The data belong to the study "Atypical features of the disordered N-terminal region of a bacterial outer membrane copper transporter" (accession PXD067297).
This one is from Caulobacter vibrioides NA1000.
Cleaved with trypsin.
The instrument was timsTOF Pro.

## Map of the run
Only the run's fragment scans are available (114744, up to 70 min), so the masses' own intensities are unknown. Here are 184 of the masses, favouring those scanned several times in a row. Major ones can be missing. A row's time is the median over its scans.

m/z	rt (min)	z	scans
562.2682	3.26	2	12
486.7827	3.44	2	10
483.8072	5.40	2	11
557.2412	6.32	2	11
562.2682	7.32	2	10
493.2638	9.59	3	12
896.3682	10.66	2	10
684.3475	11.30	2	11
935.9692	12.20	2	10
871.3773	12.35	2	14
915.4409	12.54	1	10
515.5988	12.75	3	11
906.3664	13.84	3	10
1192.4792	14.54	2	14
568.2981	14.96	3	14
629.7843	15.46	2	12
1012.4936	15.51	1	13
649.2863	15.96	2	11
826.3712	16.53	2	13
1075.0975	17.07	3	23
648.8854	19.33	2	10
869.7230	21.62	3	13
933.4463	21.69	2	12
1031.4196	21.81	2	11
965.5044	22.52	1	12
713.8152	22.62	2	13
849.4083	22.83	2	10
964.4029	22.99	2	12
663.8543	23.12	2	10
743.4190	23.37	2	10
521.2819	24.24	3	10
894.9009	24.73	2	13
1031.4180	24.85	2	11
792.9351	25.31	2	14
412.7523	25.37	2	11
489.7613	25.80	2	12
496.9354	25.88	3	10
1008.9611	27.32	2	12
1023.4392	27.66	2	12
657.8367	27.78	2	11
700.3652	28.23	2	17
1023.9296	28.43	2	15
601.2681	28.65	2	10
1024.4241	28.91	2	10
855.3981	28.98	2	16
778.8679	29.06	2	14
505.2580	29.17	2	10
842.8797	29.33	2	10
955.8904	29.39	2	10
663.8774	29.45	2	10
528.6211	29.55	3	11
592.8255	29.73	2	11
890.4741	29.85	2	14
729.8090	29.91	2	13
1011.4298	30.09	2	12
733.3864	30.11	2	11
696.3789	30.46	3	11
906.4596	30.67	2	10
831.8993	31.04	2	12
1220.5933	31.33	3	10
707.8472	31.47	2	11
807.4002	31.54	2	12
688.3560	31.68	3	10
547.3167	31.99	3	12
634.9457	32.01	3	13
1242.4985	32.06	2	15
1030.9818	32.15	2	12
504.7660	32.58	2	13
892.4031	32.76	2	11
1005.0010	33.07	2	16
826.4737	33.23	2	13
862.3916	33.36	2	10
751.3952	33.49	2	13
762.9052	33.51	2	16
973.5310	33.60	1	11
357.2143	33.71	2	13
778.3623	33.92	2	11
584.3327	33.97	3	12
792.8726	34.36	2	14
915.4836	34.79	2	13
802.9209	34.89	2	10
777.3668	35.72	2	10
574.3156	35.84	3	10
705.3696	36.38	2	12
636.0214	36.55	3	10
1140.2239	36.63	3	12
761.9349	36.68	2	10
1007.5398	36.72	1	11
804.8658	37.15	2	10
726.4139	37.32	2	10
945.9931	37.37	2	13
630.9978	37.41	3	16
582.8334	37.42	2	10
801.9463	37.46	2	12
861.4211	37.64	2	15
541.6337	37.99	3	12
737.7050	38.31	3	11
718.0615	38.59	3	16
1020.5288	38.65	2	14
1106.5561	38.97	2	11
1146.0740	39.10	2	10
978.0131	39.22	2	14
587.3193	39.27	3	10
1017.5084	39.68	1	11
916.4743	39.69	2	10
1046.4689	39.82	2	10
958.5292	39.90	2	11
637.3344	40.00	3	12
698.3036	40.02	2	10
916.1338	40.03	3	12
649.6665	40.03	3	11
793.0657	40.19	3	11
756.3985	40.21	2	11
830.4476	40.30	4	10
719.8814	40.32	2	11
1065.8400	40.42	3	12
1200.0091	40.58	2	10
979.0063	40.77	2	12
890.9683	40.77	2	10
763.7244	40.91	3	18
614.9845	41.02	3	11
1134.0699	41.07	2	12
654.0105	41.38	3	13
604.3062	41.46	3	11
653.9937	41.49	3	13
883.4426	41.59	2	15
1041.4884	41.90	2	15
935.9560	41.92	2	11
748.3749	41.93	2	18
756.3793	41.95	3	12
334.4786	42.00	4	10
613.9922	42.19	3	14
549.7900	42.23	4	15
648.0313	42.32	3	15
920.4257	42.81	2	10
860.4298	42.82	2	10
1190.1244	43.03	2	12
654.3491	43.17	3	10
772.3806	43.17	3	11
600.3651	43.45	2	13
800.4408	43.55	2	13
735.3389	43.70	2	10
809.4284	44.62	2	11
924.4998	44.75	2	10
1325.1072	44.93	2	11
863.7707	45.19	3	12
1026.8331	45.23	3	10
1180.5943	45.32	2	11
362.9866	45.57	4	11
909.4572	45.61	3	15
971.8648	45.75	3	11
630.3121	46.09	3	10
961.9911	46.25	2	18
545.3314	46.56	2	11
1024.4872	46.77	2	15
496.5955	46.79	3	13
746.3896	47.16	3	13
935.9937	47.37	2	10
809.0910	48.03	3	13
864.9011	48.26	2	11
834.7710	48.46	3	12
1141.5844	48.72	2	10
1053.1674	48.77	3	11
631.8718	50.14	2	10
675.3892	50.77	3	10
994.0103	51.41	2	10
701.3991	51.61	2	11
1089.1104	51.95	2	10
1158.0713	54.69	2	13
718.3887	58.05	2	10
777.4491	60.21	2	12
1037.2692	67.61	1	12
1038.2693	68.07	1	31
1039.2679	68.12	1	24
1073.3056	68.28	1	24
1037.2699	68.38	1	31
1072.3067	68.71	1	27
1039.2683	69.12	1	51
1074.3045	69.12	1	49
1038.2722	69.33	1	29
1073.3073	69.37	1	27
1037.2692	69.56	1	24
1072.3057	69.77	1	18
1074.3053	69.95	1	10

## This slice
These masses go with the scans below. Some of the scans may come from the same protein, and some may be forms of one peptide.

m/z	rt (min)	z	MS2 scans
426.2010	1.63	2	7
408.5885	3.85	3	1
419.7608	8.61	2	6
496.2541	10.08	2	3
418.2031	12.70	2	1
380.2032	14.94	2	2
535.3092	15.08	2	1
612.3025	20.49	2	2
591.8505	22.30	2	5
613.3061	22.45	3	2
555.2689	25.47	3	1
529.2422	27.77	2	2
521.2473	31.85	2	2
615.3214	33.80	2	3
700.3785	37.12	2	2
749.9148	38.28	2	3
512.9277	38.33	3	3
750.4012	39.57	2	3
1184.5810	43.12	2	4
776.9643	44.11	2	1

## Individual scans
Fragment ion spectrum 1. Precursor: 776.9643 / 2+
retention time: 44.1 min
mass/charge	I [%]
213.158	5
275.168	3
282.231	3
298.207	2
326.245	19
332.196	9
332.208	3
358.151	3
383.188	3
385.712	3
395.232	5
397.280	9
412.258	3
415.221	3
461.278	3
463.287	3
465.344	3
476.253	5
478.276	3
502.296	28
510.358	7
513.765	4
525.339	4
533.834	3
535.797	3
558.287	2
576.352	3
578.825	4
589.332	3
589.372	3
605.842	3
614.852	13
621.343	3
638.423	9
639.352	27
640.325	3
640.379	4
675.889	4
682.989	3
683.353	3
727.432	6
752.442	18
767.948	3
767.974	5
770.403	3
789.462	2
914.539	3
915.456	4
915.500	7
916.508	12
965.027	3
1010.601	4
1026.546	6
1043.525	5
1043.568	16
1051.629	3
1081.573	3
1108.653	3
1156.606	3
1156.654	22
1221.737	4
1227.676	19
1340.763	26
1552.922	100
Ion assignments: 275.17 y2, 332.20 y3, 502.30 y5, 639.35 y6, 752.44 y7, 915.50 y8, 1043.57 y9, 1156.65 y10, 578.83 y10++, 1227.68 y11, 1340.76 y12, 727.43 y13++, 213.16 b2, 326.25 b3, 397.28 b4, 510.36 b5, 638.42 b6, 1051.63 b9, 1108.65 b10, 1221.74 b11, 1026.55 y9-NH3, 513.77 y9-NH3++, 605.84 y11-NH3++, 767.95 p-H2O++, 1552.92 p
Best candidate: VLIALQYIHGIGQK
Est. probability: 0.99
Competing matches: none

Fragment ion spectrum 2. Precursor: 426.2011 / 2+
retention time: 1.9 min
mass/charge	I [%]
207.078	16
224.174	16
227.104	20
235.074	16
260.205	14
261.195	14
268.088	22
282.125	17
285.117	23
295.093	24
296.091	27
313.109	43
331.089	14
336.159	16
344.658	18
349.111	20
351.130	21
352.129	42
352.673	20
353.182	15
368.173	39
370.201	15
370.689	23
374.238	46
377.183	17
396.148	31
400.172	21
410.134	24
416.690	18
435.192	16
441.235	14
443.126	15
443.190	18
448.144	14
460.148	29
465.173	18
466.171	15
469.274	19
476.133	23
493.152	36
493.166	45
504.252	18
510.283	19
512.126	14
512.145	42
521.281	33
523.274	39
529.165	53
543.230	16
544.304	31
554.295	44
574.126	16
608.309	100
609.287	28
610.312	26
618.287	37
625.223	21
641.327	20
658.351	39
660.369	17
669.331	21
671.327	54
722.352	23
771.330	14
Ion assignments: 374.24 y3, 521.28 y4, 608.31 y5, 722.35 y6, 504.25 y4-NH3, 658.35 y6-CH4SO, 352.67 y6-H2O++, 313.11 b3-H2O, 460.15 b4-H2O
Best candidate: ENSM(ox)NIK
Est. probability: 0.95
Competing matches: none

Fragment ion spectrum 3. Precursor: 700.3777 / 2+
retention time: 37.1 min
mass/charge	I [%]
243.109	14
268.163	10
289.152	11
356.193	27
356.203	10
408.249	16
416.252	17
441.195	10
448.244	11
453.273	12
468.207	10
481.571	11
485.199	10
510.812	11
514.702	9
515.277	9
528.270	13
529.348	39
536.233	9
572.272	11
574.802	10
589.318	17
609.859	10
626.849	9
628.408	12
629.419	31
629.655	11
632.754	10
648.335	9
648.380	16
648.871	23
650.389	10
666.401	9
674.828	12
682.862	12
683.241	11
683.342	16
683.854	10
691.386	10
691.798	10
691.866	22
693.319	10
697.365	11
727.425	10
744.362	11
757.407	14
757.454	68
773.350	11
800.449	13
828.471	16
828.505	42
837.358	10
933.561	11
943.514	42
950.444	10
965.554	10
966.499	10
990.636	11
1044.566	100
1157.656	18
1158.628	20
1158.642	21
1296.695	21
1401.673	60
Ion assignments: 529.35 y4, 628.41 y5, 757.45 y6, 828.51 y7, 943.51 y8, 1044.57 y9, 1157.66 y10, 243.11 b2, 356.19 b3, 572.27 b5, 966.50 b9-H2O, 691.39 p-H2O++, 691.87 p-NH3++
Best candidate: NQLTDAEVLQIR
Est. probability: 0.99
Competing matches: none

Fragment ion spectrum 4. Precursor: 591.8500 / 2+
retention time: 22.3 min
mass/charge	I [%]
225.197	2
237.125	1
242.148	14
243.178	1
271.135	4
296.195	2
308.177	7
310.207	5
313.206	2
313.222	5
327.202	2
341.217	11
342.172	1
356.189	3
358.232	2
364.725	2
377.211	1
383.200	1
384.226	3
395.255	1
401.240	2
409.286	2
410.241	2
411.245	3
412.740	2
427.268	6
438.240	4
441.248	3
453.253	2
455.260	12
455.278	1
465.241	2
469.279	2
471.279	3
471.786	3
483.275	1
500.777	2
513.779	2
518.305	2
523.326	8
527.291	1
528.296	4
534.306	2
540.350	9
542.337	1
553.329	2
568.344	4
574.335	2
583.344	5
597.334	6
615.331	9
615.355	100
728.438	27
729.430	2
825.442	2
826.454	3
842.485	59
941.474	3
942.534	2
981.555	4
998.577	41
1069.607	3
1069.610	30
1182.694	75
Ion assignments: 518.31 y4, 615.36 y5, 308.18 y5++, 728.44 y6, 364.73 y6++, 842.49 y7, 471.28 y8++, 998.58 y9, 1069.61 y10, 242.15 b3, 341.22 b4, 455.26 b5, 568.34 b6, 412.74 y7-H2O++, 981.56 y9-NH3, 438.24 b5-NH3, 313.22 a4, 427.27 a5, 540.35 a6, 583.34 p-NH3++, 1182.69 p, 327.20 int. VNI, 384.23 int. GVNI, 441.25 int. PTNK
Best candidate: IAGVNIPTNKR
Est. probability: 0.99
Competing matches: none

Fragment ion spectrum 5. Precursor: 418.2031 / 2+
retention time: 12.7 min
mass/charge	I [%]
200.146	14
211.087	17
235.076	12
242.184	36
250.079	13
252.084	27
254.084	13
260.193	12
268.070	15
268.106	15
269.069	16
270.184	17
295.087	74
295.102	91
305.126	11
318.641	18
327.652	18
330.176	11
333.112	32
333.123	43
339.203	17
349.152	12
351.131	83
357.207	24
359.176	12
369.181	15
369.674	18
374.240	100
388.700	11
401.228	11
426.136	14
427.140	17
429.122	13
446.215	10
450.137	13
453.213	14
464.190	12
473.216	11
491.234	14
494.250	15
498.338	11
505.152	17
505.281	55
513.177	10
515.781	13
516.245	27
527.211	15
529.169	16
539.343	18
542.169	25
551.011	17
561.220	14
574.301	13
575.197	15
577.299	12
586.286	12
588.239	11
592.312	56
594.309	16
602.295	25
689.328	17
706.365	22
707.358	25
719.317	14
Compared with scan 2, the neutral mass is about 16.00 Da lighter. Recurring here: that scan's y3. Moved by the same mass: that scan's y4 to 505.28, y5 to 592.31.
Ion assignments: 374.24 y3, 505.28 y4, 592.31 y5, 574.30 y5-H2O, 689.33 y6-NH3, 333.12 int. NSM, 359.18 int. MNI
Best candidate: ENSMNIK
Est. probability: 0.99
Competing matches: none

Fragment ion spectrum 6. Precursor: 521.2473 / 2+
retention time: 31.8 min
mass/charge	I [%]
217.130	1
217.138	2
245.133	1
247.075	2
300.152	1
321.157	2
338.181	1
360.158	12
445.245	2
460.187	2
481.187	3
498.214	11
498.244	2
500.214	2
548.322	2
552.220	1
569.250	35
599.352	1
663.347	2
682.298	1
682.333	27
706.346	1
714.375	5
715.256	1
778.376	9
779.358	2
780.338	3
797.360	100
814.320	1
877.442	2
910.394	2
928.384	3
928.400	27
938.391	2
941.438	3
Ion assignments: 338.18 y2, 498.21 y3, 569.25 y4, 682.33 y5, 797.36 y6, 928.40 y7, 245.13 b2, 360.16 b3, 321.16 y2-NH3, 481.19 y3-NH3, 552.22 y4-NH3, 779.36 y6-H2O, 780.34 y6-NH3, 910.39 y7-H2O, 217.14 a2, 247.08 int. MD, 300.15 int. DLA, 460.19 int. DLAC(cam)
Best candidate: LMDLAC(cam)YR
Est. probability: 0.99
Competing matches: none
Looks chimeric with: VYDDLM(ox)LR (2+), giving 548.32 y4, 663.35 y5, 778.38 y6, 941.44 y7

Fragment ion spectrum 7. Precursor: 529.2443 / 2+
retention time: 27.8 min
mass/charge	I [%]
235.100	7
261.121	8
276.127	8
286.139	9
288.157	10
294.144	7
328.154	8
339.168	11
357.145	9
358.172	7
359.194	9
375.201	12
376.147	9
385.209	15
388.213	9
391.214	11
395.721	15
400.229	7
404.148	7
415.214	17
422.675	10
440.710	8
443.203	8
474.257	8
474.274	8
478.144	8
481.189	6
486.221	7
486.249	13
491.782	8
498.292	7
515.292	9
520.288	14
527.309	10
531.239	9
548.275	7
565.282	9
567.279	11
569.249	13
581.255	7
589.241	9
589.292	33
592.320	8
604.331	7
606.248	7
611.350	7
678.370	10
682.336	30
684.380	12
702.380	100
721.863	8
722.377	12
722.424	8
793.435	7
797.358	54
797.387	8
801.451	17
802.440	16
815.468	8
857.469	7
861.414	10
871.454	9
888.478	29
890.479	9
Against scan 6, the neutral mass is about 15.99 Da heavier. Shared peaks include that scan's y4, y5 and y6. Shifted by that mass: that scan's b3 to 376.15.
Ion assignments: 569.25 y4, 682.34 y5, 797.36 y6, 376.15 b3, 481.19 y3-NH3
Best candidate: LM(ox)DLAC(cam)YR
Est. probability: 0.90
Competing matches: none

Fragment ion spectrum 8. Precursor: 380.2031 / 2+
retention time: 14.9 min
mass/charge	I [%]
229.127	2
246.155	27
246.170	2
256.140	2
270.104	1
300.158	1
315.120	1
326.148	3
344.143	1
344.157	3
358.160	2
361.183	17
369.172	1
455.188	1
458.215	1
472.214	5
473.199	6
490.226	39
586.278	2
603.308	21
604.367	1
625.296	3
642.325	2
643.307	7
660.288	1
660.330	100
Ion assignments: 246.16 y2, 361.18 y3, 490.23 y4, 603.31 y5, 660.33 y6, 229.13 y2-NH3, 344.16 y3-NH3, 472.21 y4-H2O, 473.20 y4-NH3, 586.28 y5-NH3, 642.33 y6-H2O, 643.31 y6-NH3, 300.16 int. GIE, 358.16 int. IED
Best candidate: VGIEDAR
Est. probability: 0.99
Competing matches: none

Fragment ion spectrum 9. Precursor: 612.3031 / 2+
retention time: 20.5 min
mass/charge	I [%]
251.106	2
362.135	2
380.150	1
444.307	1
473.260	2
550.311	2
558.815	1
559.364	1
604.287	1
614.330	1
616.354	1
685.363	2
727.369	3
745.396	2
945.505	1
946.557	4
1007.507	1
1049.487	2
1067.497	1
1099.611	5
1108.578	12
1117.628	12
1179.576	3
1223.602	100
Ion assignments: 444.31 y3, 616.35 y5, 745.40 y6, 945.51 y8, 473.26 y8++, 1108.58 y9, 380.15 b3, 1049.49 b9, 362.14 b3-H2O, 251.11 a2, 1223.60 p
Best candidate: DYTVEGDLRR
Est. probability: 0.99
Competing matches: none

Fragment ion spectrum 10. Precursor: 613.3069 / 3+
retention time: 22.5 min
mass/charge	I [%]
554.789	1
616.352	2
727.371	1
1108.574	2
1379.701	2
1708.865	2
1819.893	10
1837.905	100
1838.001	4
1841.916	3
Ion assignments: 616.35 y5, 1108.57 y9, 554.79 y9++, 1379.70 y11, 1708.87 y14, 1837.91 p
Best candidate: ETIDRDYTVEGDLRR
Est. probability: 0.90
Competing matches: none

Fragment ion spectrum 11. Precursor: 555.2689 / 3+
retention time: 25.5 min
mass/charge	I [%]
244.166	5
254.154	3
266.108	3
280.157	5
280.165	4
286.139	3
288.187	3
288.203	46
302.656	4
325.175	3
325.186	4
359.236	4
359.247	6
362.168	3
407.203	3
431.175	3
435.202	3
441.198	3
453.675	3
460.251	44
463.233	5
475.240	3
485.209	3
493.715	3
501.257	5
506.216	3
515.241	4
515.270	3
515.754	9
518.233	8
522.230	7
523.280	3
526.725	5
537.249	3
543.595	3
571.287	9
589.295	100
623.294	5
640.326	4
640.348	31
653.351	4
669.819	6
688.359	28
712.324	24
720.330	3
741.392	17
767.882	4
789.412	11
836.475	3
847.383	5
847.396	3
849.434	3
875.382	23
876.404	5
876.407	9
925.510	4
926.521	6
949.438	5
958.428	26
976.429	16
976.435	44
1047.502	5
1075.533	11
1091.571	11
Ion assignments: 288.20 y2, 460.25 y4, 589.30 y5, 688.36 y6, 789.41 y7, 669.82 y11++, 767.88 y13++, 441.20 b4, 712.32 b6, 875.38 b7, 976.44 b8, 571.29 y5-H2O, 958.43 b8-H2O, 847.40 a7, 286.14 int. VEG, 435.20 int. RDY
Best candidate: ET(-h2o)IDRDYTVEGDLR
Est. probability: 0.75
Competing matches: E(-h2o)TIDRDYTVEGDLR, probability 0.10
Positional isomers that this scan does not fully resolve.

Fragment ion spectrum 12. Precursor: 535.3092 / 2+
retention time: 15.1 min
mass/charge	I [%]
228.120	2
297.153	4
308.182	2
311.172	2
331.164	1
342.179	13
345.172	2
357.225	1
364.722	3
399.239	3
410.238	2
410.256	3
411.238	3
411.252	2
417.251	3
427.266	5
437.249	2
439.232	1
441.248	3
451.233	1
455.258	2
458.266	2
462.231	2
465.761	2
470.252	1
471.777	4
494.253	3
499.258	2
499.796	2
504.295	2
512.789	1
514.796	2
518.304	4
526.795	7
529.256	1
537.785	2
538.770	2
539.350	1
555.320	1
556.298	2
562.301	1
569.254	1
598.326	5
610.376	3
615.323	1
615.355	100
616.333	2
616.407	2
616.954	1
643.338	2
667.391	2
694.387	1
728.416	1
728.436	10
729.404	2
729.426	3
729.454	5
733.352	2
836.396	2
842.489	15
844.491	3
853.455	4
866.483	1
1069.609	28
Compared with scan 4, the neutral mass is about 113.08 Da lighter. Recurring here: scan 4's y4, y5, y5++, y6, y6++ and y7. Moved by the same mass: that scan's b5 to 342.18 (b4 here), b6 to 455.26 (b5 here).
Ion assignments: 417.25 y3, 518.30 y4, 615.36 y5, 308.18 y5++, 728.44 y6, 364.72 y6++, 842.49 y7, 499.80 y9++, 342.18 b4, 455.26 b5, 598.33 y5-NH3, 437.25 b5-H2O, 427.27 a5, 526.80 p-NH3++, 1069.61 p
Best candidate: AGVNIPTNKR
Est. probability: 0.99
Competing matches: none

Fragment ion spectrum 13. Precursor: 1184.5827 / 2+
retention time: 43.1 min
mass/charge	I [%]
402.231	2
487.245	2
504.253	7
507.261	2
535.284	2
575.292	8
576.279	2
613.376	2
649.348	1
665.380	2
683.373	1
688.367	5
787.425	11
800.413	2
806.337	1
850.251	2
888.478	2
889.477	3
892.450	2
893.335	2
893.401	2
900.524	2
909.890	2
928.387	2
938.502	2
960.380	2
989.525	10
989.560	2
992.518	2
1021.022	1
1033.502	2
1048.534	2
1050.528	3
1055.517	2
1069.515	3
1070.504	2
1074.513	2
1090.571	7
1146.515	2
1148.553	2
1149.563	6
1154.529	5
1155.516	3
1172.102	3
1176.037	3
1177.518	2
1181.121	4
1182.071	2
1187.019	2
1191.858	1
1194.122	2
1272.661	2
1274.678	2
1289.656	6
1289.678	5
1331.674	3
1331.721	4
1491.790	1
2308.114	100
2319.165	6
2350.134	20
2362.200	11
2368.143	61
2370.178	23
Ion assignments: none
Best candidate: no reliable match

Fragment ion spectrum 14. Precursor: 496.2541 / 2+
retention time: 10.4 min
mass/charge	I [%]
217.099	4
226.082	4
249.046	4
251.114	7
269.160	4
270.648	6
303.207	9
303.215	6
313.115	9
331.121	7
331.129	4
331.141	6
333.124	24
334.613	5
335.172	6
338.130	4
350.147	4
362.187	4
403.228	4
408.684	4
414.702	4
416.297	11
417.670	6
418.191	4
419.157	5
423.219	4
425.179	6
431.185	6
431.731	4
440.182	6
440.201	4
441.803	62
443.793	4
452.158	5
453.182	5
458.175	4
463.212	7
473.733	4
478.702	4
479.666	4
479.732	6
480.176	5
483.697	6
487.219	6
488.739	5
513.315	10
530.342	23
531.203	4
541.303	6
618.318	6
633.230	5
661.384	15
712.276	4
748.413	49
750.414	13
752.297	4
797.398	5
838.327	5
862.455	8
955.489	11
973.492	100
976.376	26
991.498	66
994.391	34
Against scan 5, this peptide measures about 156.10 Da heavier. Moved by the same mass: that scan's y3 to 530.34 (y4 here), y4 to 661.38 (y5 here), y5 to 748.41 (y6 here).
Ion assignments: 303.22 y2, 416.30 y3, 530.34 y4, 661.38 y5, 748.41 y6, 862.46 y7, 431.73 y7++, 331.12 b3, 513.32 y4-NH3, 423.22 y7-NH3++, 226.08 b2-H2O, 313.12 b3-H2O, 991.50 p, 333.12 int. NSM
Best candidate: ENSMNIKR
Est. probability: 0.99
Competing matches: none

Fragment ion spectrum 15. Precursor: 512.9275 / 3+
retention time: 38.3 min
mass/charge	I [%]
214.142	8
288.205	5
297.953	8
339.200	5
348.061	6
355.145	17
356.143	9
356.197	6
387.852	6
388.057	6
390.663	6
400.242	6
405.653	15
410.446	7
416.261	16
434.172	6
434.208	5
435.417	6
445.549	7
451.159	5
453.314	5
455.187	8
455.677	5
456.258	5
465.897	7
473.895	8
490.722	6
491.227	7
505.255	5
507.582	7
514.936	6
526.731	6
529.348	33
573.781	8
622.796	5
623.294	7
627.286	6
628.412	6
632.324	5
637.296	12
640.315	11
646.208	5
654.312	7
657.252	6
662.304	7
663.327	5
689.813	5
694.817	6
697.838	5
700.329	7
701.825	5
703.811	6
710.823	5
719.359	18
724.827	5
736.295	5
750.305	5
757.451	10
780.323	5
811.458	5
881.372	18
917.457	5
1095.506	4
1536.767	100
Compared with scan 3, the neutral mass is about 137.02 Da heavier. Shared peaks include scan 3's y4, y5 and y6.
Ion assignments: 288.21 y2, 416.26 y3, 529.35 y4, 628.41 y5, 757.45 y6, 719.36 y12++, 780.32 b7, 811.46 y7-NH3, 1536.77 p
Best candidate: VNQLTDAEVLQIR with a calcium ion in place of two protons (+37.947 Da) (unlocalised)
Est. probability: 0.90
Competing matches: none

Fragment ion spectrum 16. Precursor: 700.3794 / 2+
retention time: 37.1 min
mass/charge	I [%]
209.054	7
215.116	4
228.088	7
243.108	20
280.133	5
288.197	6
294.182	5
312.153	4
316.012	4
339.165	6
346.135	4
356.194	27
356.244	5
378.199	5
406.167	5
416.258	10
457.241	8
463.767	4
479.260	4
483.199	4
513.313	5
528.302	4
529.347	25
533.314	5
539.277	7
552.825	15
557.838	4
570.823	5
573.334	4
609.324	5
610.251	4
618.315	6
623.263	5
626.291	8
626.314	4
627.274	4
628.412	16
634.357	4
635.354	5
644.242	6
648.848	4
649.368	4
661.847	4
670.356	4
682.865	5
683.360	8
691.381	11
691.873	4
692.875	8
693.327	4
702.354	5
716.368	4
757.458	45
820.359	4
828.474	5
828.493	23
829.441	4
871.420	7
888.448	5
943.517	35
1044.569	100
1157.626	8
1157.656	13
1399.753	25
Same precursor as scan 3 and at about the same time. The peaks in common include scan 3's b3, y4, y5, y6, y7, y8, y9 and y10.
Ion assignments: 416.26 y3, 529.35 y4, 628.41 y5, 757.46 y6, 828.49 y7, 943.52 y8, 1044.57 y9, 1157.66 y10, 243.11 b2, 356.19 b3, 457.24 b4, 871.42 b8, 570.82 y10-NH3++, 634.36 y11-H2O++, 339.17 b3-NH3, 215.12 a2, 691.38 p-H2O++, 691.87 p-NH3++, 1399.75 p
Best candidate: NQLTDAEVLQIR
Est. probability: 0.99
Competing matches: none

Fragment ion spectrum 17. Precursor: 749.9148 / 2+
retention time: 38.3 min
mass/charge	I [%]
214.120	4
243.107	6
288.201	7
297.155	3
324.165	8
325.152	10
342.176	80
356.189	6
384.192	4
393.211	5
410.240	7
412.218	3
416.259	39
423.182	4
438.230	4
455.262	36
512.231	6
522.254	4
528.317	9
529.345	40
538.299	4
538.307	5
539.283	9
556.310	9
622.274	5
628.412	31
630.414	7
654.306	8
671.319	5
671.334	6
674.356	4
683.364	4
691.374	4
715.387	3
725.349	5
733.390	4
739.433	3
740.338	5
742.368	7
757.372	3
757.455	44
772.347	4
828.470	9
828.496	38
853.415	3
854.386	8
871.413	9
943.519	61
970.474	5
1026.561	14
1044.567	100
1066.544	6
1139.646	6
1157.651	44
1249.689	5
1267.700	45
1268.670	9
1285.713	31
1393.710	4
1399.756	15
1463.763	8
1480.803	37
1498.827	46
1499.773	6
Against scan 15, the neutral mass is about 37.95 Da lighter. Shared peaks include that scan's y2, y3, y4, y5 and y6. Moved by the same mass: scan 15's b7 to 742.37.
Ion assignments: 288.20 y2, 416.26 y3, 529.35 y4, 628.41 y5, 757.46 y6, 828.50 y7, 943.52 y8, 1044.57 y9, 1157.65 y10, 1285.71 y11, 1399.76 y12, 214.12 b2, 342.18 b3, 455.26 b4, 556.31 b5, 671.33 b6, 742.37 b7, 871.41 b8, 970.47 b9, 739.43 y6-H2O, 1026.56 y9-H2O, 1139.65 y10-H2O, 1267.70 y11-H2O, 1268.67 y11-NH3, 691.37 y12-H2O++, 324.17 b3-H2O, 325.15 b3-NH3, 438.23 b4-NH3, 538.30 b5-H2O, 539.28 b5-NH3, 654.31 b6-NH3, 725.35 b7-NH3, 853.42 b8-H2O, 854.39 b8-NH3, 1066.54 b10-NH3, 528.32 a5, 1498.83 p, 243.11 int. NQ
Best candidate: VNQLTDAEVLQIR
Est. probability: 0.99
Competing matches: none

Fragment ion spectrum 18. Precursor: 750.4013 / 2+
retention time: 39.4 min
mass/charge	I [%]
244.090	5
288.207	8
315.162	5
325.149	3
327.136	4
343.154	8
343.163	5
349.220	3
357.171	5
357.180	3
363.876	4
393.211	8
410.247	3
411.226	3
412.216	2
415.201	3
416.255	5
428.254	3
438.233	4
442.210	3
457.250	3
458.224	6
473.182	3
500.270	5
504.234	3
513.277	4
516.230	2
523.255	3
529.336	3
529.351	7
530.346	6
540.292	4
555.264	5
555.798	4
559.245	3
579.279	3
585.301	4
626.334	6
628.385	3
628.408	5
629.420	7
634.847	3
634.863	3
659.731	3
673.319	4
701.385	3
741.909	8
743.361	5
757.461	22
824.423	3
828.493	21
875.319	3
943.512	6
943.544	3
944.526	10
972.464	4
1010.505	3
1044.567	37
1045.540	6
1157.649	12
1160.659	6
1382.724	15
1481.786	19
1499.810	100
Compared with scan 17, this peptide measures about 0.97 Da heavier. The peaks in common include that scan's y3, y4, y5, y6, y7, y8, y9 and y10.
Ion assignments: 288.21 y2, 416.26 y3, 529.35 y4, 628.41 y5, 757.46 y6, 828.49 y7, 943.51 y8, 1044.57 y9, 1157.65 y10, 343.16 b3, 743.36 b7, 634.85 y11-NH3++, 1382.72 y12-H2O, 325.15 b3-H2O, 438.23 b4-H2O, 315.16 a3, 1499.81 p, 458.22 int. N(deam)QLT
Best candidate: VN(deam)QLTDAEVLQIR
Est. probability: 0.80
Competing matches: VNQ(deam)LTDAEVLQIR, probability 0.20
Positional isomers that this scan does not fully resolve.

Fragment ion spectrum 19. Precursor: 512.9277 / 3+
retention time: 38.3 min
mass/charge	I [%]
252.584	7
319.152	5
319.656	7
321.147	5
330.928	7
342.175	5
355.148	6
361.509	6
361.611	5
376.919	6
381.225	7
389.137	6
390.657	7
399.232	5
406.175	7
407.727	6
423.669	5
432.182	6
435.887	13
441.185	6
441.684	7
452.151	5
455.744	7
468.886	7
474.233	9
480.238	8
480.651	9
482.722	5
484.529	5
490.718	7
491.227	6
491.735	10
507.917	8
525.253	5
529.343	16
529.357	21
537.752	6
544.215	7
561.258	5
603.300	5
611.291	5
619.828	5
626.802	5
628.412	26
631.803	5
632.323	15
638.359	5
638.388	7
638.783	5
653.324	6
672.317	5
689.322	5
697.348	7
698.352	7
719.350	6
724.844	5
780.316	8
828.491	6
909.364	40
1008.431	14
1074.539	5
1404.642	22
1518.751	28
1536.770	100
Same precursor as scan 15 and at about the same time. The peaks in common include scan 15's b7, y4, y5 and y12++.
Ion assignments: 529.34 y4, 628.41 y5, 828.49 y7, 719.35 y12++, 342.18 b3, 780.32 b7, 909.36 b8, 1008.43 b9, 399.23 y3-NH3, 482.72 y8-NH3++, 653.32 y11-H2O++, 1536.77 p
Best candidate: VNQLTDAEVLQIR with a calcium ion in place of two protons (+37.947 Da); the site is not settled
Est. probability: 0.90
Competing matches: none

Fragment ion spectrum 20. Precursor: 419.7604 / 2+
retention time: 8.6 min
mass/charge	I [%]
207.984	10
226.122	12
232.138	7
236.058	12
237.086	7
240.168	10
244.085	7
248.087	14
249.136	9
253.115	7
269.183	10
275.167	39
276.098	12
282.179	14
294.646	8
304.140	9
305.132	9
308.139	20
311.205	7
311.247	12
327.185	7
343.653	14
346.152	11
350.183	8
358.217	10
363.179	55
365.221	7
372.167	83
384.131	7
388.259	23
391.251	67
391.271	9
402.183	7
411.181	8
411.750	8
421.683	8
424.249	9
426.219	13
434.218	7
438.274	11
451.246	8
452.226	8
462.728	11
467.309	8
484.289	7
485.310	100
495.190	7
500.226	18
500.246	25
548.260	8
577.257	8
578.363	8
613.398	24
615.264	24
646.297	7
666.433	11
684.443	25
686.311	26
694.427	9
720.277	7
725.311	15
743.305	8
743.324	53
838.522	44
Ion assignments: 275.17 y3, 388.26 y4, 485.31 y5, 613.40 y6, 684.44 y7, 391.25 y8++, 226.12 b3, 838.52 p
Best candidate: GPAKPIAGK
Est. probability: 0.99
Competing matches: none

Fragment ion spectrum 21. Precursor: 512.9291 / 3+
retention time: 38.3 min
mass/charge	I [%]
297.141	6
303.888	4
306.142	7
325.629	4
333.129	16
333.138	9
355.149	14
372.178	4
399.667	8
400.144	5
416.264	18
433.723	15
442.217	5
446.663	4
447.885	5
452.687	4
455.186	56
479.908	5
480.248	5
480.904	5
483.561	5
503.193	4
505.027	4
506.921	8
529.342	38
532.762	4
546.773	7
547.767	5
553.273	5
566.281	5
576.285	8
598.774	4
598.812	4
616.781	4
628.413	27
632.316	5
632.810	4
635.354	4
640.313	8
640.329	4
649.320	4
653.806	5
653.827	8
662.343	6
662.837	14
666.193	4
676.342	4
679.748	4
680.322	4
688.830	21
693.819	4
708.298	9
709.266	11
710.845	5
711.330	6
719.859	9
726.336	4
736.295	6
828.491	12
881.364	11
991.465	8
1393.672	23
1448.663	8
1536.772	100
Ion assignments: 416.26 y3, 529.34 y4, 628.41 y5, 828.49 y7, 662.34 y11++, 479.91 y12+++, 532.76 y9-H2O++, 653.83 y11-NH3++, 710.85 y12-NH3++, 506.92 p-H2O+++, 1536.77 p
Best candidate: VNQLTDAEVLQIR and a potassium ion in place of a proton (+37.956 Da), position not fixed by the fragments
Est. probability: 0.40
Competing matches: none

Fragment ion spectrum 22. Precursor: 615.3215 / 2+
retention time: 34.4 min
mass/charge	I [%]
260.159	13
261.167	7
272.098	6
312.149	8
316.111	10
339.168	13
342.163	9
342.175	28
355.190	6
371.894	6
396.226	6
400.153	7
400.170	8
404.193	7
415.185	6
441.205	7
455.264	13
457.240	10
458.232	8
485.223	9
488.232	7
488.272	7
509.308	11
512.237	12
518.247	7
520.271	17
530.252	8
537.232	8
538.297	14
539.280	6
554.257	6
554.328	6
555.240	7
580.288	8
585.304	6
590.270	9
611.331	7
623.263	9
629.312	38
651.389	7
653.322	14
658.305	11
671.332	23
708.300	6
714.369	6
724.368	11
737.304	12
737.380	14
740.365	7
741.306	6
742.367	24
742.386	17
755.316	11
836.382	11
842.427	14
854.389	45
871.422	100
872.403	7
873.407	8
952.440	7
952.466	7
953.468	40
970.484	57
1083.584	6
Relative to scan 17, this peptide measures about 269.19 Da lighter. Recurring here: that scan's b3, b4, b6, b7, b8 and b9. Shifted by that mass: scan 17's y4 to 260.16 (y2 here), y6 to 488.27 (y4 here).
Ion assignments: 260.16 y2, 488.27 y4, 342.18 b3, 455.26 b4, 671.33 b6, 742.37 b7, 871.42 b8, 970.48 b9, 1083.58 b10, 538.30 b5-H2O, 539.28 b5-NH3, 653.32 b6-H2O, 724.37 b7-H2O, 854.39 b8-NH3, 952.47 b9-H2O, 953.47 b9-NH3, 415.19 int. DAEV, 457.24 int. NQLT
Best candidate: VNQLTDAEVLQ
Est. probability: 0.99
Competing matches: none

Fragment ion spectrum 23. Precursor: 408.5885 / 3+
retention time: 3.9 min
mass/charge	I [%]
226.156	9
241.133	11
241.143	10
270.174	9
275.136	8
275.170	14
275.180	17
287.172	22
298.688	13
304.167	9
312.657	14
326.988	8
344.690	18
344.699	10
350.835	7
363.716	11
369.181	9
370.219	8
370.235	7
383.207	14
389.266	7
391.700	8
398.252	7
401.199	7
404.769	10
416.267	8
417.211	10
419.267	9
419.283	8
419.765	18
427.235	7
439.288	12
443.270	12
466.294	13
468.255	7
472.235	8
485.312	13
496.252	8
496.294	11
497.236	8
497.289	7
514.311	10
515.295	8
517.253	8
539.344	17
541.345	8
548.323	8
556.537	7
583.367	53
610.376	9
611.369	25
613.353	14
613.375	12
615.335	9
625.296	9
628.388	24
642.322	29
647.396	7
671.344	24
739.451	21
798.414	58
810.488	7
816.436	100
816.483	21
Relative to scan 20, the neutral mass is about 385.24 Da heavier. Shared peaks include scan 20's y3 and y5. Shifted by that mass: that scan's b3 to 611.37 (b6 here).
Ion assignments: 275.17 y3, 485.31 y5, 419.77 y9++, 443.27 b4, 611.37 b6, 739.45 b7, 370.24 b7++, 539.34 b11++, 298.69 y6-NH3++, 241.13 b2-NH3, 466.29 b9-H2O++, 583.37 a6
Best candidate: TRKGPAKPIAGK
Est. probability: 0.90
Competing matches: none

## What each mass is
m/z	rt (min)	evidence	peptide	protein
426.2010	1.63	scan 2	ENSM(ox)NIK	rpsM
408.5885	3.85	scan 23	TRKGPAKPIAGK	rpsM
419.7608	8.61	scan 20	GPAKPIAGK	rpsM
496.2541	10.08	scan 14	ENSMNIKR	rpsM
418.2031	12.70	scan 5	ENSMNIK	rpsM
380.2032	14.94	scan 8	VGIEDAR	rpsM
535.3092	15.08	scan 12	AGVNIPTNKR	rpsM
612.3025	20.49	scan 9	DYTVEGDLRR	rpsM
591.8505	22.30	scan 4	IAGVNIPTNKR	rpsM
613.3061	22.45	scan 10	ETIDRDYTVEGDLRR	rpsM
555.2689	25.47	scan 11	ET(-h2o)IDRDYTVEGDLR (site uncertain)	rpsM
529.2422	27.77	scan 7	LM(ox)DLAC(cam)YR	rpsM
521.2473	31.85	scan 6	LMDLAC(cam)YR	rpsM
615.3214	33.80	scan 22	VNQLTDAEVLQ	rpsM
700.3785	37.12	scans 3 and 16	NQLTDAEVLQIR	rpsM
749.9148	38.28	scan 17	VNQLTDAEVLQIR	rpsM
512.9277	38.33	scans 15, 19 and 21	VNQLTDAEVLQIR with a calcium ion in place of two protons (+37.947 Da); the site is not settled	rpsM
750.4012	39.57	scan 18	VN(deam)QLTDAEVLQIR (site uncertain)	rpsM
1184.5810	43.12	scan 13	unlabelled	-
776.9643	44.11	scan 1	VLIALQYIHGIGQK	rpsM

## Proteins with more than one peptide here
- Scans 1, 2, 3, 4, 5, 6, 7, 8, 9, 10, 11, 12, 14, 15, 16, 17, 18, 19, 20, 22 and 23: 15 peptides of Small ribosomal subunit protein uS13 (rpsM, B8H4F6). These scans cover residues 4-28, 37-43, 45-88 and 109-120 of its 122 residues. Scan 21 may belong here too.